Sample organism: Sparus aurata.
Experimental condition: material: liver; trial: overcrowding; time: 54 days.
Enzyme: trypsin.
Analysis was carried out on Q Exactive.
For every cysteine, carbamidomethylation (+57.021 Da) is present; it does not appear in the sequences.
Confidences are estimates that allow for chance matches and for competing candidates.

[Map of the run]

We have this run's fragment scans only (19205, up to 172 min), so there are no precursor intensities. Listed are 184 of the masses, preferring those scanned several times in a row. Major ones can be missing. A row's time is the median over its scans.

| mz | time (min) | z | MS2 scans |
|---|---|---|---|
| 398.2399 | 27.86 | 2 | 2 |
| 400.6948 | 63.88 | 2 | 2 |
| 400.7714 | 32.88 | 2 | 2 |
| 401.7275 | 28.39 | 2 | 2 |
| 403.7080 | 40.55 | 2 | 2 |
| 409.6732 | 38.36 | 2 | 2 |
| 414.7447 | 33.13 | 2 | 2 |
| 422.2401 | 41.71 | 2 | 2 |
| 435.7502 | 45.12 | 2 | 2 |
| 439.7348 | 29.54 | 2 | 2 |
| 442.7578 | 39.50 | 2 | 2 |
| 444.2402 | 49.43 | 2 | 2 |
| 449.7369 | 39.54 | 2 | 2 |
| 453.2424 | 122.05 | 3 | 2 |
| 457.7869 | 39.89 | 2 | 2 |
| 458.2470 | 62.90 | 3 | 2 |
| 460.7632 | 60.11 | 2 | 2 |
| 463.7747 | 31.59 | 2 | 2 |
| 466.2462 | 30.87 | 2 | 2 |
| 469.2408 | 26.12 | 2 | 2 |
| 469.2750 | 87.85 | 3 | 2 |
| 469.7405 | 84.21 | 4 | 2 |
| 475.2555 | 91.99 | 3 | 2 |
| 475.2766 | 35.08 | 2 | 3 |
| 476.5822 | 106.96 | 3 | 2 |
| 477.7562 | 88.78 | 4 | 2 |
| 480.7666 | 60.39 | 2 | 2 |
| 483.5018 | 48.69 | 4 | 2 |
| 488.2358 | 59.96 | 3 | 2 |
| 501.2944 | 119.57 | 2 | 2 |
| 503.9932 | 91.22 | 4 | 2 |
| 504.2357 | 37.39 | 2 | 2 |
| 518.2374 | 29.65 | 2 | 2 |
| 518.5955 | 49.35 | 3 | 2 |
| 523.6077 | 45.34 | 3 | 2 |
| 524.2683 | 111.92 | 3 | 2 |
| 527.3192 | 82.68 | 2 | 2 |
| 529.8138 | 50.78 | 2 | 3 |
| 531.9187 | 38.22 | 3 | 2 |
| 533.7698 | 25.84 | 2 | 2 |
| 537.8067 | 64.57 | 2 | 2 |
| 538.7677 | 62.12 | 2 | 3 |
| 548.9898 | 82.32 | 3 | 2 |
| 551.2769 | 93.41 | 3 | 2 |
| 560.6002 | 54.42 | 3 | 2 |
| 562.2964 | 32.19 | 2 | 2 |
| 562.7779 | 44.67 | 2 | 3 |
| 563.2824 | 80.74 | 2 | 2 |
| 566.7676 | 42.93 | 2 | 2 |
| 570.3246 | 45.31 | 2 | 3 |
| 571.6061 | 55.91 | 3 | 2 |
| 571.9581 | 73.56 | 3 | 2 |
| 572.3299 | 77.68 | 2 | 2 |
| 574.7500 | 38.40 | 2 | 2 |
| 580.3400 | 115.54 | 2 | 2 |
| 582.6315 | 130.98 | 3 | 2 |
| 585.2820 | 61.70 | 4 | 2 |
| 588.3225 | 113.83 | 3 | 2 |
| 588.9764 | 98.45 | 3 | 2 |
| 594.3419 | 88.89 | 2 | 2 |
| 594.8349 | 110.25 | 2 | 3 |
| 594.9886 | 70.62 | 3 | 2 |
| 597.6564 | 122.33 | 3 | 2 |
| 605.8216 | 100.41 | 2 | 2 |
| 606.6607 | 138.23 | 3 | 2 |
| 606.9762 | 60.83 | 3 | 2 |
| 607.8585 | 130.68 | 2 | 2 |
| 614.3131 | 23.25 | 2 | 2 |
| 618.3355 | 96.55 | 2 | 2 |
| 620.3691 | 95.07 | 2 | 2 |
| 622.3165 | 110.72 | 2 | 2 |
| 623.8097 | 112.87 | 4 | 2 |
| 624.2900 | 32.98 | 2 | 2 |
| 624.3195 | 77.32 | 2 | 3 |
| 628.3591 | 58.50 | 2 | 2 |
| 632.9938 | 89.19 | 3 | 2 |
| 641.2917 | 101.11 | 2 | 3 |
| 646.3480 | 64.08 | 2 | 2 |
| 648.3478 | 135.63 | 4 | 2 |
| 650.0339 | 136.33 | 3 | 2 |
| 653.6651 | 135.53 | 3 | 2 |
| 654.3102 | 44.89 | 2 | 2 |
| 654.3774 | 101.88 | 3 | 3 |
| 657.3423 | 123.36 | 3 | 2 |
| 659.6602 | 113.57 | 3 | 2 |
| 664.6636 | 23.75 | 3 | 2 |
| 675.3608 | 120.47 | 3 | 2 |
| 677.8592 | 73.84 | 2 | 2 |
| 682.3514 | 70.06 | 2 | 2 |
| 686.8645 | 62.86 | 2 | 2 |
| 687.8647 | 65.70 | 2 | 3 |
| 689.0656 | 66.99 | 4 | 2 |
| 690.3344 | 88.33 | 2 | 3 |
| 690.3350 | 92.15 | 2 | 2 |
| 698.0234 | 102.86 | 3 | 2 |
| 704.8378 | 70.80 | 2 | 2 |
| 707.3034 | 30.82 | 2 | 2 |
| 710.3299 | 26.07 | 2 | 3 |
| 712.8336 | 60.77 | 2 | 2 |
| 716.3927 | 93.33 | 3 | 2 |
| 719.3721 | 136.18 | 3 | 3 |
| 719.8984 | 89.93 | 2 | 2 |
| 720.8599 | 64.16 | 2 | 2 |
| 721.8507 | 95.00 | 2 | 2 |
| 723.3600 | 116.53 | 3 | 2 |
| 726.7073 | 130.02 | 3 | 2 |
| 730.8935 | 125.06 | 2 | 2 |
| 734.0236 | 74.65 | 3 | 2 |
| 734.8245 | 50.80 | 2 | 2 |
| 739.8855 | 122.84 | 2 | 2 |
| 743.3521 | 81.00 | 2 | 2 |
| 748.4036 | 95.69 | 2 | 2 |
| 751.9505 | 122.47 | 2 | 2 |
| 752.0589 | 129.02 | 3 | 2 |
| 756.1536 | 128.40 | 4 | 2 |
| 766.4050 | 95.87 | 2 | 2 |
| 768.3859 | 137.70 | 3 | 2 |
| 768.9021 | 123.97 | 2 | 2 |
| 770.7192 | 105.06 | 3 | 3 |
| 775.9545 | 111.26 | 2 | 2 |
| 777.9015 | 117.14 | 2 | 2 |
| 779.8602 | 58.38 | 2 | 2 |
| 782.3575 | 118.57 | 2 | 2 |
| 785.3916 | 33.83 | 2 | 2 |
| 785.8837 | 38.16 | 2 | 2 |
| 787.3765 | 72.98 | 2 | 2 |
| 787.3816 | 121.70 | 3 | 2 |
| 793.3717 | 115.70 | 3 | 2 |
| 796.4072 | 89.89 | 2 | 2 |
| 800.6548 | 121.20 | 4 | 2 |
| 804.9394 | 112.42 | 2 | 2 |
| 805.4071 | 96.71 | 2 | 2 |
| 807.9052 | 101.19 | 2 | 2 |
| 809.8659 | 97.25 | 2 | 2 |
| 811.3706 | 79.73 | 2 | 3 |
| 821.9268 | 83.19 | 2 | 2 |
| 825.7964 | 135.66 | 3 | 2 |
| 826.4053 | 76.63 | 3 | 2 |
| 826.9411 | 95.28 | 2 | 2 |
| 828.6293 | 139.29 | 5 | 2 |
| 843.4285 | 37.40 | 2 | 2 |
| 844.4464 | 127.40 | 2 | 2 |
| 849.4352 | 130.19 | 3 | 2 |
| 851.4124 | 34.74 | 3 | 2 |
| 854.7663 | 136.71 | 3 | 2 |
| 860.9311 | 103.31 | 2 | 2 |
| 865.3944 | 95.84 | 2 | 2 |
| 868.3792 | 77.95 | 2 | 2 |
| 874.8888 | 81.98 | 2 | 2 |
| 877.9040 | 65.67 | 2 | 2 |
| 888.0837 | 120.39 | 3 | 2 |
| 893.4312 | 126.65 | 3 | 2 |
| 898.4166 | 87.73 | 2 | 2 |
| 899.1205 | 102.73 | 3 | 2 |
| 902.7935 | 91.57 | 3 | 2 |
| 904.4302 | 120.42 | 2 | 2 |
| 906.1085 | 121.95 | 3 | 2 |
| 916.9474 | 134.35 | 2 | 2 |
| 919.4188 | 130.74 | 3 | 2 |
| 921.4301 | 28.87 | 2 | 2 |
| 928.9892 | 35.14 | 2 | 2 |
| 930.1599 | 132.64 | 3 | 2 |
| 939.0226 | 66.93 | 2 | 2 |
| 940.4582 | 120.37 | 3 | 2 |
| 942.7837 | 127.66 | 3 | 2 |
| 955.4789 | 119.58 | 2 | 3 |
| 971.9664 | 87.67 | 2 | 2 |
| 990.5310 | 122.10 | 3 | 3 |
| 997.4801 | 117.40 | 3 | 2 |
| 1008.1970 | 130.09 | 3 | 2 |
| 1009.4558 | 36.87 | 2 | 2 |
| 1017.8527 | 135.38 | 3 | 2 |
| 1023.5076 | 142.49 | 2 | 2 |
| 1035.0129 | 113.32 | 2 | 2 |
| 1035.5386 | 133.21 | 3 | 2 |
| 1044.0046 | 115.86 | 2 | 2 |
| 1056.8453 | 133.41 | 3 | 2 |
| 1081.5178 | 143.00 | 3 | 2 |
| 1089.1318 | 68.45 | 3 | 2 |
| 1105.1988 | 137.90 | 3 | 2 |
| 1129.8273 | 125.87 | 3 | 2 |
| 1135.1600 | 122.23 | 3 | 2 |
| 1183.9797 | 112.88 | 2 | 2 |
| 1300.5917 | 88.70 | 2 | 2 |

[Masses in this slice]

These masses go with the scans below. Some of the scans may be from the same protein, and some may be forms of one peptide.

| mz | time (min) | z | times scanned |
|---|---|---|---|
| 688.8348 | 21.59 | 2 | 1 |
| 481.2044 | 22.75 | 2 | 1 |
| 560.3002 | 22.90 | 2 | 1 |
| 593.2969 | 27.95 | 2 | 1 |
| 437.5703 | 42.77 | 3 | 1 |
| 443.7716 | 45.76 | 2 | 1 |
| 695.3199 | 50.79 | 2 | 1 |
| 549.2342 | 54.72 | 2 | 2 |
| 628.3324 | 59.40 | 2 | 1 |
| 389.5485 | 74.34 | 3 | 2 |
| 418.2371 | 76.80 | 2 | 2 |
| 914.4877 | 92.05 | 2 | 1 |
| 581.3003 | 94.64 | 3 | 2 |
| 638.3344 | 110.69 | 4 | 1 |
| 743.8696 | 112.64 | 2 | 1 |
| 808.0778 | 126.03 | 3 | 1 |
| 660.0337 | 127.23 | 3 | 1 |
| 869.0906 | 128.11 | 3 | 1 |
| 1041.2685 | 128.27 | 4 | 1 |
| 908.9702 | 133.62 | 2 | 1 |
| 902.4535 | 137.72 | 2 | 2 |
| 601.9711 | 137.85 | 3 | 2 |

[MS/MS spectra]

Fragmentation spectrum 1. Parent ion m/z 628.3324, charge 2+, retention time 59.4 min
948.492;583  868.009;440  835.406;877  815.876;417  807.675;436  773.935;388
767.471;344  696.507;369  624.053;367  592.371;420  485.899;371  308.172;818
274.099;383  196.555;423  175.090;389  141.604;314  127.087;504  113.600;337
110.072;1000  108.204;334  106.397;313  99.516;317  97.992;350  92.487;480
Possible peptides:
#1 GLHLNMLNSTR: 60%
#2 another sequence or form: 40%
Source protein: Epoxide hydrolase 1 (LOC115596303, A0A671YVR0), if the peptide is right
Identified fragments: y7 835.406, y8 948.492, b3 308.172, Imm-H 110.072

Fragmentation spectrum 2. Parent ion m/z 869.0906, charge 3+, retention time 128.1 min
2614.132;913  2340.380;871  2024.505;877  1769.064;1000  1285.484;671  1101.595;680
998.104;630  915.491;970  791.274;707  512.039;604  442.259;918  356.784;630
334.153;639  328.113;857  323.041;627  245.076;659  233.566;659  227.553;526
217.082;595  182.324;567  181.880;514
Possible peptides:
#1 DETASYVAWGHSTVVSPWGEVISK: 60%
#2 another sequence or form: 40%
Source protein: omega-amidase (NIT2, A0A671VY50), if the peptide is right
Identified fragments: y8 915.491, y10 1101.595, b2 245.076, b3-H2O 328.113, a2 217.082

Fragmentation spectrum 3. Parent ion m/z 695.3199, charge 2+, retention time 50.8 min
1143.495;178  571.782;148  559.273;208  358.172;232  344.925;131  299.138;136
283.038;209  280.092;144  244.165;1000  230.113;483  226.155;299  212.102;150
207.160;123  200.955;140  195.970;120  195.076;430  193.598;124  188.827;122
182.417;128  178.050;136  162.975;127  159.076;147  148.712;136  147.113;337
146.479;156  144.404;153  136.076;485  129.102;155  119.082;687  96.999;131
Possible peptides:
#1 TQQFYYEADPK: 99%
Source protein: Alpha-1,4 glucan phosphorylase (PYGL, A0A671WEA0)
Identified fragments: y1 147.113, y2 244.165, y5 559.273, b2 230.113, b3 358.172, y1-H2O 129.102, y2-H2O 226.155, y9-NH3 1143.495, b2-H2O 212.102, Imm-Y 136.076

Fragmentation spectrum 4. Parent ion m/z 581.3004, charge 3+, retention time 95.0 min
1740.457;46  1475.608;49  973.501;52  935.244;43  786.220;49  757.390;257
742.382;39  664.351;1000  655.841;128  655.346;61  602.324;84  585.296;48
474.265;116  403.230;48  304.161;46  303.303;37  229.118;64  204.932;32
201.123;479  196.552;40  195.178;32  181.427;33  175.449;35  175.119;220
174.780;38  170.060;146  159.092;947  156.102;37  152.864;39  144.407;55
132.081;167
Possible peptides:
#1 DIWPTREEIQAVER: 99%
Source protein: Cytoplasmic aconitate hydratase (ACO1, A0A671UBD4)
Identified fragments: y1 175.119, y2 304.161, y3 403.230, y4 474.265, y5 602.324, y8 973.501, y11^2 664.351, y12^2 757.390, b2 229.118, y5-NH3 585.296, y11-H2O^2 655.346, y11-NH3^2 655.841, a2 201.123, Imm-W 159.092

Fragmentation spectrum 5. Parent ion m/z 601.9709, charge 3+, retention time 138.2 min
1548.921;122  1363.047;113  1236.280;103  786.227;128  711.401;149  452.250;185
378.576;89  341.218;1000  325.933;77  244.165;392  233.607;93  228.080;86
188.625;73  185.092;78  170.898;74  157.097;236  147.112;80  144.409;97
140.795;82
Possible peptides:
#1 SPPFFDGLTMQLEPPK: 90%
Source protein: Cytoplasmic aconitate hydratase (ACO1, A0A671UBD4)
Identified fragments: y1 147.112, y2 244.165, y3 341.218, y6 711.401, b2 185.092, y4-H2O 452.250, a2 157.097

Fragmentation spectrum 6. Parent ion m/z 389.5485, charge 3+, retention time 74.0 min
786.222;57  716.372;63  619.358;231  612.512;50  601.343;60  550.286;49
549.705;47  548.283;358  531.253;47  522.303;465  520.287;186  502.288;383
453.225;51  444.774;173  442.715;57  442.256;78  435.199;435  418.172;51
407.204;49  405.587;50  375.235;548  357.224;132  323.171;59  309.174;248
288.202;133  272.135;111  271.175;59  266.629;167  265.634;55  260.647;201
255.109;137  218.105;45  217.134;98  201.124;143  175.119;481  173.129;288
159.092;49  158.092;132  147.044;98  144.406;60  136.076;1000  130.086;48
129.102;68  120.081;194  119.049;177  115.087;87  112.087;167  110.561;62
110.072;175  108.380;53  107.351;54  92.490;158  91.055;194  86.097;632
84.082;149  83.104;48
Possible peptides:
#1 YDRLPFSIR: 99%
Source protein: Cytoplasmic aconitate hydratase (ACO1, A0A671UBD4)
Identified fragments: y1 175.119, y2 288.202, y3 375.235, y4 522.303, y5 619.358, y7^2 444.774, y8^2 502.288, b3 435.199, b3^2 218.105, b4 548.283, b5^2 323.171, y1-NH3 158.092, y2-NH3 271.175, y3-H2O 357.224, y5-H2O 601.343, b3-NH3 418.172, b4-NH3 531.253, a3 407.204, a4 520.287, internal SI-CO 173.129, internal SI 201.124, internal DR 272.135, Imm-L/I 86.097, Imm-R-NH3 112.087, Imm-F 120.081, Imm-Y 136.076

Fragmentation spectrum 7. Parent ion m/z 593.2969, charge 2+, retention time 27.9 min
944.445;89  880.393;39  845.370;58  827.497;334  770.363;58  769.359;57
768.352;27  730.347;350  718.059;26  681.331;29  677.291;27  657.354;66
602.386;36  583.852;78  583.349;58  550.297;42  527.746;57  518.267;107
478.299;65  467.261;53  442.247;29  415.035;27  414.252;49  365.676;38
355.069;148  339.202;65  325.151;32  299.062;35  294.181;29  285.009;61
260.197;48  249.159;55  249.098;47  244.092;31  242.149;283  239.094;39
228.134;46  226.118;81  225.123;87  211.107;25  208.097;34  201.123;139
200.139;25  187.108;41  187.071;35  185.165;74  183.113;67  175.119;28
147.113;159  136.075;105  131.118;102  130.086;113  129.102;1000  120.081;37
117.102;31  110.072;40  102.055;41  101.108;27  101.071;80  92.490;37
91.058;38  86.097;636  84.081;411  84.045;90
Possible peptides:
#1 IQVDPDGNATR: 99%
Source protein: Lipolysis stimulated lipoprotein receptor (lsr, A0A671Y9D8)
Identified fragments: y1 175.119, y5 518.267, y7 730.347, y7^2 365.676, y8 845.370, y9 944.445, b2 242.149, y10-H2O^2 527.746, b2-NH3 225.123, Imm-Q-NH3 84.045, Imm-L/I 86.097, Imm-Q 101.071

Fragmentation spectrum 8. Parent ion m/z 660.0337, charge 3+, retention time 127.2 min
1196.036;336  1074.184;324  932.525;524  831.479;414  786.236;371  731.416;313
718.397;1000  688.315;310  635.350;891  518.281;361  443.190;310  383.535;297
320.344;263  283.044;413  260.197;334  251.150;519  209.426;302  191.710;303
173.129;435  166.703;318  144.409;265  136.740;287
Possible peptides:
#1 LHVDGLPGGSLTLSLEELK: 90%
Source protein: Sulfite oxidase, mitochondrial (SUOX, A0A671Y9Y1)
Identified fragments: y2 260.197, y4 518.281, y6 718.397, y7 831.479, y8 932.525, b2 251.150, b6 635.350

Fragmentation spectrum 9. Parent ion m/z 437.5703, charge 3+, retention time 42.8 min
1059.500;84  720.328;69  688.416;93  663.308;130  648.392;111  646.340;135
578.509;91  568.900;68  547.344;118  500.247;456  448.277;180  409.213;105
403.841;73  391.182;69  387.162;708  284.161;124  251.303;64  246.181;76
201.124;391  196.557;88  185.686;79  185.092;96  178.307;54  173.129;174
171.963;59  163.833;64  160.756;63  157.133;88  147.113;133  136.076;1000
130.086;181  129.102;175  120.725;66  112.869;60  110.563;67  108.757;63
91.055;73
Possible peptides:
#1 RDDLYTVTTVK: 99%
Source protein: omega-amidase (NIT2, A0A671VY50)
Identified fragments: y1 147.113, y2 246.181, y4 448.277, y5 547.344, y6 648.392, b3 387.162, b4 500.247, b5 663.308, y1-H2O 129.102, y1-NH3 130.086, internal TV-CO 173.129, internal TV 201.124, Imm-Y 136.076

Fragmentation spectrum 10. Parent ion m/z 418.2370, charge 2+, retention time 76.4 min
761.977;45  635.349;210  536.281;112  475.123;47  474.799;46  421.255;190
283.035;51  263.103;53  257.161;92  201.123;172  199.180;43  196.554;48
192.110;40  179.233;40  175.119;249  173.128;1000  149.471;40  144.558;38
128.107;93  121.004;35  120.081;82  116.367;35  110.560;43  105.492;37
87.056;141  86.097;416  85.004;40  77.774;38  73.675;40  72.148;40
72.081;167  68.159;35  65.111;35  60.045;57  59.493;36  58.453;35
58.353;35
Possible peptides:
#1 SIVDFVR: 95%
Source protein: Carboxypeptidase A1 (CPA1, A0A671V097)
Identified fragments: y1 175.119, y3 421.255, y4 536.281, y5 635.349, b2 201.123, y2-NH3 257.161, a1 60.045, a2 173.128, internal DF 263.103, Imm-V 72.081, Imm-L/I 86.097, Imm-F 120.081

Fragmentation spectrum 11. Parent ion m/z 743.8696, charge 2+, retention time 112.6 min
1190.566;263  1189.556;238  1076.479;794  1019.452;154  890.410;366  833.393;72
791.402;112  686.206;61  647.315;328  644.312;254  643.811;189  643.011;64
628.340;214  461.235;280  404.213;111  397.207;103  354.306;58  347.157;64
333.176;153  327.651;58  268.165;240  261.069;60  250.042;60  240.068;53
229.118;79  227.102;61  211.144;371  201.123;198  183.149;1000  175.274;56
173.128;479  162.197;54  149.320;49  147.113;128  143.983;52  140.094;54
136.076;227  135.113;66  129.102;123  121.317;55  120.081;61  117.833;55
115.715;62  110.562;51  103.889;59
Possible peptides:
#1 SIPLGEGWWGAGEK: 99%
Source protein: Epoxide hydrolase 1 (LOC115596303, A0A671YVR0)
Identified fragments: y1 147.113, y3 333.176, y4 404.213, y5 461.235, y6 647.315, y7 833.393, y8 890.410, y9 1019.452, y10 1076.479, y11 1189.556, y12^2 643.811, b2 201.123, y1-H2O 129.102, a2 173.128, internal IP-CO 183.149, internal IP 211.144, internal PLG 268.165, internal PLGE 397.207, y12^2 13C 644.312, y11 13C 1190.566

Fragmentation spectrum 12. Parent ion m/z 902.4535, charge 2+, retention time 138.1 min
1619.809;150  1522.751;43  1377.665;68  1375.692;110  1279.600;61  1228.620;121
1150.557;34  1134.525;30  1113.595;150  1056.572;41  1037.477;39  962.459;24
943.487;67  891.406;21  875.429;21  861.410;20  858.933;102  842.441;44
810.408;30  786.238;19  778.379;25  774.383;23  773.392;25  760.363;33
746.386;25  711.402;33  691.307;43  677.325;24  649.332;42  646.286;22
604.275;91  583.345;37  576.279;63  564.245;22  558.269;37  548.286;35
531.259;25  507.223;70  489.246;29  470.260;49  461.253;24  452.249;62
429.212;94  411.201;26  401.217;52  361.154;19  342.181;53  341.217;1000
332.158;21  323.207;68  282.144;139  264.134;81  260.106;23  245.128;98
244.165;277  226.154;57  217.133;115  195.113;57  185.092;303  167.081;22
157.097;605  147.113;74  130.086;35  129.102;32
The same neutral mass as scan 5, in a different charge state and at about the same time. Shared peaks include scan 5's b2, y1, y2, y3 and y6.
Possible peptides:
#1 SPPFFDGLTMQLEPPK: 99%
Source protein: Cytoplasmic aconitate hydratase (ACO1, A0A671UBD4)
Identified fragments: y1 147.113, y2 244.165, y3 341.217, y4 470.260, y5 583.345, y6 711.402, y7 842.441, y8 943.487, y9 1056.572, y10 1113.595, y11 1228.620, y12 1375.692, y13 1522.751, y14 1619.809, y14^2 810.408, y15^2 858.933, b2 185.092, b3 282.144, b4 429.212, b5 576.279, b6 691.307, b8 861.410, b9 962.459, y1-H2O 129.102, y1-NH3 130.086, y2-H2O 226.154, y3-H2O 323.207, y4-H2O 452.249, b2-H2O 167.081, b3-H2O 264.134, b4-H2O 411.201, b5-H2O 558.269, a2 157.097, a4 401.217, a5 548.286, internal PP 195.113, internal PF-CO 217.133, internal PF 245.128, internal MQ 260.106, internal PPF 342.181, internal TMQ 361.154, internal PPFF 489.246, internal PFFD 507.223, internal PFFDG 564.245, internal PPFFD 604.275, internal PFFDGL 677.325

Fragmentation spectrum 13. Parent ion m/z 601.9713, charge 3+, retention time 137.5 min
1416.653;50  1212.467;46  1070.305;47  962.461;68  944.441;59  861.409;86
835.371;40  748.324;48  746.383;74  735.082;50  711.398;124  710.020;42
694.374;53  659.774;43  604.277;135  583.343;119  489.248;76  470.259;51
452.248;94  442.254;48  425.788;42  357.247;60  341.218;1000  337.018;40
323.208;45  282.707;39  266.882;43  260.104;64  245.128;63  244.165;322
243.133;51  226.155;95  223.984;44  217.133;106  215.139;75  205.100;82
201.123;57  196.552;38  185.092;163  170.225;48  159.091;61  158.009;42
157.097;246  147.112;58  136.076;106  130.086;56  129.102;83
Same neutral mass as scan 12, in a different charge state. Recurring here: scan 12's b8, b9, y1, y2, y3, y4, y5 and y6.
Possible peptides:
#1 SPPFFDGLTMQLEPPK: 99%
Source protein: Cytoplasmic aconitate hydratase (ACO1, A0A671UBD4)
Identified fragments: y1 147.112, y2 244.165, y3 341.218, y4 470.259, y5 583.343, y6 711.398, b2 185.092, b7 748.324, b8 861.409, b9 962.461, y1-H2O 129.102, y1-NH3 130.086, y2-H2O 226.155, y3-H2O 323.208, y4-H2O 452.248, y6-NH3 694.374, b9-H2O 944.441, a2 157.097, internal LT 215.139, internal PF-CO 217.133, internal LE 243.133, internal PF 245.128, internal MQ 260.104, internal PPFF 489.248, internal PPFFD 604.277

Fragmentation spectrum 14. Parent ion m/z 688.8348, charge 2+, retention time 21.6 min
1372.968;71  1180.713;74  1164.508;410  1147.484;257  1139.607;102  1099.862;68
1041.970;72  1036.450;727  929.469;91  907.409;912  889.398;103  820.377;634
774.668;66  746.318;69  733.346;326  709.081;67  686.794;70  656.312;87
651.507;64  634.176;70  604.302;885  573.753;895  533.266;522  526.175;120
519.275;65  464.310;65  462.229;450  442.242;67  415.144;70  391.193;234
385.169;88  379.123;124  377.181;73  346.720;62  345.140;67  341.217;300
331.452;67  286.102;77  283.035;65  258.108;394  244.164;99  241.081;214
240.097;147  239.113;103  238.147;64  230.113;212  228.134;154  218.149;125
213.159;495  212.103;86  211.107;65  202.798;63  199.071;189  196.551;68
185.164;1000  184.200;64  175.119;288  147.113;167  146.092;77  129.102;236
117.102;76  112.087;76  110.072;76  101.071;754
Possible peptides:
#1 LVQESSEAAASER: 99%
Source protein: Neurobeachin (LRBA, A0A671UAJ2)
Identified fragments: y1 175.119, y3 391.193, y4 462.229, y5 533.266, y6 604.302, y7 733.346, y8 820.377, y9 907.409, y10 1036.450, y11 1164.508, b2 213.159, b3 341.217, y9-H2O 889.398, y11-NH3 1147.484, y11-H2O^2 573.753, a2 185.164, internal AAS-H2O 212.103, internal VQ 228.134, internal AAS 230.113, internal QE-H2O 240.097, internal QE 258.108, internal QES 345.140, Imm-Q 101.071, Imm-R-NH3 112.087

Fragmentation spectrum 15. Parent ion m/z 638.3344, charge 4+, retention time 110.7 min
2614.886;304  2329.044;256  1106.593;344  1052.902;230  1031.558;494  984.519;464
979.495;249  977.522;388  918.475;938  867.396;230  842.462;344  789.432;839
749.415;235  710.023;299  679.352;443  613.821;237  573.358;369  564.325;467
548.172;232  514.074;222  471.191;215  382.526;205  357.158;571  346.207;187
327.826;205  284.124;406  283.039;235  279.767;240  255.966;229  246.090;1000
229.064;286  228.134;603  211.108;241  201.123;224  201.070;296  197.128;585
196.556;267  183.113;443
Possible peptides:
#1 INPVCPADLVIDHSIQVDFNRK: 60%
#2 another sequence or form: 40%
Source protein: Cytoplasmic aconitate hydratase (ACO1, A0A671UBD4), if the peptide is right
Identified fragments: y4 564.325, y5 679.352, y9 1106.593, y14^2 842.462, b2 228.134, b8 867.396, y10-NH3^2 613.821, b2-NH3 211.108, internal PAD 284.124, internal PVC 357.158
Likely also present: MNLESEIEALK [z=2] - b2 246.090, y5 573.358, y7 789.432, y8 918.475, y9 1031.558

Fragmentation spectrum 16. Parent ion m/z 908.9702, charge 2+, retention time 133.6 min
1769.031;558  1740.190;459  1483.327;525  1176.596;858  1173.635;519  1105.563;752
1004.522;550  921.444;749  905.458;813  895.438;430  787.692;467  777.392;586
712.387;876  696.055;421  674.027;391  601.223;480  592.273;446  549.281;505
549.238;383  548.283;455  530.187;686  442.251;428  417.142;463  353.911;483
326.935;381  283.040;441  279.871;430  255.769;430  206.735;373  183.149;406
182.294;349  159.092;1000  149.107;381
Possible peptides:
#1 GLNWGIAAISNATWSGAK: 60%
#2 another sequence or form: 40%
Source protein: Sulfite oxidase, mitochondrial (SUOX, A0A671Y9Y1), if the peptide is right
Identified fragments: y5 548.283, y9 921.444, y11 1105.563, y12 1176.596, Imm-W 159.092

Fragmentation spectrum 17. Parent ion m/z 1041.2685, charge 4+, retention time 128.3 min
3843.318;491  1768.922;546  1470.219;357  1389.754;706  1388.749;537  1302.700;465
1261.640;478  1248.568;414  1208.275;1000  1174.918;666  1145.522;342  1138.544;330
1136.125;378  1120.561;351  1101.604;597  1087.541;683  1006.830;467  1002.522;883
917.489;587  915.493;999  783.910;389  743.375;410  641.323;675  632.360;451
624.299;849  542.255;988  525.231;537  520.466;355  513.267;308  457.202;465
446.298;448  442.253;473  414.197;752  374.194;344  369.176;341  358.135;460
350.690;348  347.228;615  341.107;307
Possible peptides:
#1 ALDNQVYVATASPARDETASYVAWGHSTVVSPWGEVISK: 90%
Source protein: omega-amidase (NIT2, A0A671VY50)
Identified fragments: y3 347.228, y4 446.298, y6 632.360, y8 915.493, y9 1002.522, y10 1101.604, y13 1388.749, y16 1768.922, b4 414.197, b5 542.255, b6 641.323, b5-NH3 525.231, b6-NH3 624.299, internal DNQ 358.135, internal DNQV 457.202, y13 13C 1389.754

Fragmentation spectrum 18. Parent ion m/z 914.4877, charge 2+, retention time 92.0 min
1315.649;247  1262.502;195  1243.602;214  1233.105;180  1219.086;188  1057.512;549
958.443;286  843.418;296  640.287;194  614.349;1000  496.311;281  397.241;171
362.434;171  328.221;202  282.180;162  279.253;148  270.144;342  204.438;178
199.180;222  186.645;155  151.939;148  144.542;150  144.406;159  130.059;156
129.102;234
Possible peptides:
#1 LITSVASVVN(deam)NDPVVGDK: 85%
#2 another sequence or form: 15%
Source protein: Alpha-1,4 glucan phosphorylase (PYGL, A0A671WEA0)
Identified fragments: y6 614.349, y8 843.418, y9 958.443, y10 1057.512, y12 1243.602, b3 328.221, y1-H2O 129.102, b4-H2O 397.241, b5-H2O 496.311, a2 199.180

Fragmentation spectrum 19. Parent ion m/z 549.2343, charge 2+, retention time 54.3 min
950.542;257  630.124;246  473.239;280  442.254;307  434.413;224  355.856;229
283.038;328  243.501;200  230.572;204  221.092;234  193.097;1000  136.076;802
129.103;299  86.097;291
Possible peptides:
#1 GYDAMSYYK: 90%
Source protein: Alpha-1,4 glucan phosphorylase (PYGL, A0A671WEA0)
Identified fragments: y3 473.239, b2 221.092, y1-H2O 129.103, a2 193.097, Imm-Y 136.076

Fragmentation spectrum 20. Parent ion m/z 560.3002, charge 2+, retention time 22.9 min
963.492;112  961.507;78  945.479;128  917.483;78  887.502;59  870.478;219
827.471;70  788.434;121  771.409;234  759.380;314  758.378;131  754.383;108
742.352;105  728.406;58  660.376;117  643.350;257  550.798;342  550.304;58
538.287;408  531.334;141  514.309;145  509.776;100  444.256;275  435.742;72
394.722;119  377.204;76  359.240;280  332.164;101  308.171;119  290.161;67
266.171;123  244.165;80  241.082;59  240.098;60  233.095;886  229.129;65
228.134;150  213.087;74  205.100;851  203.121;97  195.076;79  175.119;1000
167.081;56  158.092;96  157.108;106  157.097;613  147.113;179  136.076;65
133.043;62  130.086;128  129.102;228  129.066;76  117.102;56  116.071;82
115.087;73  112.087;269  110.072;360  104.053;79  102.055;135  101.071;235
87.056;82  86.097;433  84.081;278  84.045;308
Possible peptides:
#1 TMVQESLRR: 99%
Source protein: Urocanate hydratase (UROC1, A0A671VXR9)
Identified fragments: y1 175.119, y4 531.334, y4^2 266.171, y5 660.376, y6 788.434, y6^2 394.722, y7 887.502, y7^2 444.256, y8^2 509.776, b2 233.095, b3 332.164, b8 945.479, y1-H2O 157.108, y1-NH3 158.092, y4-NH3 514.309, y5-NH3 643.350, y6-NH3 771.409, y7-NH3 870.478, y7-NH3^2 435.742, a2 205.100, a8 917.483, internal VQ 228.134, Imm-E-H2O 84.045, Imm-L/I 86.097, Imm-Q 101.071, Imm-E 102.055, Imm-M 104.053, Imm-R-NH3 112.087

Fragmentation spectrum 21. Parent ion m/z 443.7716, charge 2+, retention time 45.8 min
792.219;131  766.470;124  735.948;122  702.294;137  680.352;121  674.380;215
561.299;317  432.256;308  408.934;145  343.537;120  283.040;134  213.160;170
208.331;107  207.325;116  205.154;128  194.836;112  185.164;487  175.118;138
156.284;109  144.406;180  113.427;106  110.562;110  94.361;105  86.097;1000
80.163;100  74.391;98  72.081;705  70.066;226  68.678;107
Possible peptides:
#1 VLLESAVR: 80%
#2 another sequence or form: 20%
Source protein: Cytoplasmic aconitate hydratase (ACO1, A0A671UBD4), if the peptide is right
Identified fragments: y1 175.118, y4 432.256, y5 561.299, y6 674.380, b2 213.160, a2 185.164, Imm-V 72.081, Imm-L/I 86.097

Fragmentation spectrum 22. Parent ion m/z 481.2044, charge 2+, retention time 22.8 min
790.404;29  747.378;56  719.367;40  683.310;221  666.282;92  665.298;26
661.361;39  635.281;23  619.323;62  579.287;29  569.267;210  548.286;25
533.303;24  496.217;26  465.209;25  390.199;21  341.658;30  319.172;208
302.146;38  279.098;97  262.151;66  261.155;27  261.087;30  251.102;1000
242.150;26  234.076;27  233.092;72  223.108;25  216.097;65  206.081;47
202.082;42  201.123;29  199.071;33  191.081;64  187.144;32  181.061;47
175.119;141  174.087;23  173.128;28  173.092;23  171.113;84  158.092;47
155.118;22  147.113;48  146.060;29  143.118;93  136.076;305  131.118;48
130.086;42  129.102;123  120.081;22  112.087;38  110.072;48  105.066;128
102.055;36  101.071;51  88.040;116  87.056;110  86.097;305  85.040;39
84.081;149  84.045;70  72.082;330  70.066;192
Possible peptides:
#1 DYNSYGSR: 99%
Source protein: Cytoplasmic aconitate hydratase (ACO1, A0A671UBD4)
Identified fragments: y1 175.119, y2 262.151, y3 319.172, y5 569.267, y6 683.310, b2 279.098, y1-NH3 158.092, y3-NH3 302.146, y4-NH3 465.209, y6-H2O 665.298, y6-NH3 666.282, b2-H2O 261.087, a1 88.040, a2 251.102, internal NS-CO 174.087, internal NS 202.082, Imm-N 87.056, Imm-R-NH3 112.087, Imm-Y 136.076

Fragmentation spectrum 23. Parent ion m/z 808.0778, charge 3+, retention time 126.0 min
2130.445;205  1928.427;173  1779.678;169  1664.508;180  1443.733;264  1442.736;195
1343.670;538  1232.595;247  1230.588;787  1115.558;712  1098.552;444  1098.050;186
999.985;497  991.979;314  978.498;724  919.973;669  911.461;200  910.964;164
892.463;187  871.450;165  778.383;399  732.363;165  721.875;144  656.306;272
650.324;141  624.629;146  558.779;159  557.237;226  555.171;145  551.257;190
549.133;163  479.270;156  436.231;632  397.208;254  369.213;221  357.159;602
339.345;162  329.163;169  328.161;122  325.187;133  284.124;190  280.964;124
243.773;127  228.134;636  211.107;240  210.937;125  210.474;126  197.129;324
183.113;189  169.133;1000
Possible peptides:
#1 INPVCPADLVIDHSIQVDFNR: 99%
Source protein: Cytoplasmic aconitate hydratase (ACO1, A0A671UBD4)
Identified fragments: y3 436.231, y4 551.257, y5 650.324, y6 778.383, y8 978.498, y9 1115.558, y10 1230.588, y11 1343.670, y12 1442.736, y12^2 721.875, y15^2 871.450, y16^2 919.973, y17^2 999.985, y19^2 1098.050, y19^3 732.363, b2 228.134, b3 325.187, y16-H2O^2 910.964, y16-NH3^2 911.461, b2-NH3 211.107, internal PV-CO 169.133, internal PV 197.129, internal PAD 284.124, internal PVC 357.159, internal PADL 397.208, y19^2 13C 1098.552, y12 13C 1443.733

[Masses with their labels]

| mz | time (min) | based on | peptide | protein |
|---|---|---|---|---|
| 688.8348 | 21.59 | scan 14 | LVQESSEAAASER | LRBA |
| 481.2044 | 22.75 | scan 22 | DYNSYGSR | ACO1 |
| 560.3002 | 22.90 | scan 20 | TMVQESLRR | UROC1 |
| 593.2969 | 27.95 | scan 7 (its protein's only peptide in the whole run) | IQVDPDGNATR | lsr (rests on one peptide) |
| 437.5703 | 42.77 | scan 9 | RDDLYTVTTVK | NIT2 |
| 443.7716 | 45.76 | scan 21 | VLLESAVR (uncertain) | ACO1, if the peptide is right |
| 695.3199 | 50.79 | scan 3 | TQQFYYEADPK | PYGL |
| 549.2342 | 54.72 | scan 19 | GYDAMSYYK | PYGL |
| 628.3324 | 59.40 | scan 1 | GLHLNMLNSTR (uncertain) | Epoxide hydrolase 1 (A0A671YVR0), if the peptide is right |
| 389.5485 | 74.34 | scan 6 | YDRLPFSIR | ACO1 |
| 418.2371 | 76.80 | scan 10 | SIVDFVR | CPA1 |
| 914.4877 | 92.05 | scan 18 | LITSVASVVN(deam)NDPVVGDK | PYGL |
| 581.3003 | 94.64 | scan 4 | DIWPTREEIQAVER | ACO1 |
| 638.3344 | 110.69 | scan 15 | INPVCPADLVIDHSIQVDFNRK (uncertain) | ACO1, if the peptide is right |
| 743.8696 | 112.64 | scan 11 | SIPLGEGWWGAGEK | Epoxide hydrolase 1 (A0A671YVR0) |
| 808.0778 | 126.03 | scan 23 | INPVCPADLVIDHSIQVDFNR | ACO1 |
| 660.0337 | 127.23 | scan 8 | LHVDGLPGGSLTLSLEELK | SUOX |
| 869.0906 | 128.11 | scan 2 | DETASYVAWGHSTVVSPWGEVISK (uncertain) | NIT2, if the peptide is right |
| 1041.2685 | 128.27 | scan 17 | ALDNQVYVATASPARDETASYVAWGHSTVVSPWGEVISK | NIT2 |
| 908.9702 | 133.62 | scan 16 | GLNWGIAAISNATWSGAK (uncertain) | SUOX, if the peptide is right |
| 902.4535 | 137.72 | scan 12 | SPPFFDGLTMQLEPPK | ACO1 |
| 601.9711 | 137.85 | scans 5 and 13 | SPPFFDGLTMQLEPPK | ACO1 |

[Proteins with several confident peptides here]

- Scans 3, 18 and 19: 3 peptides of Alpha-1,4 glucan phosphorylase (PYGL, A0A671WEA0). These scans cover residues 71-81, 621-638 and 724-732 of its 853 residues.
- Scans 4, 5, 6, 12, 13, 22 and 23: 5 peptides of Cytoplasmic aconitate hydratase (ACO1, A0A671UBD4). These scans cover residues 45-53, 127-147, 601-614, 658-673 and 718-725 of its 903 residues. Scans 15 and 21 may belong here too.
- Scans 9 and 17: 2 peptides of omega-amidase (NIT2, A0A671VY50). These scans cover residues 203-241 and 272-282 of its 286 residues. Scan 2 may belong here too.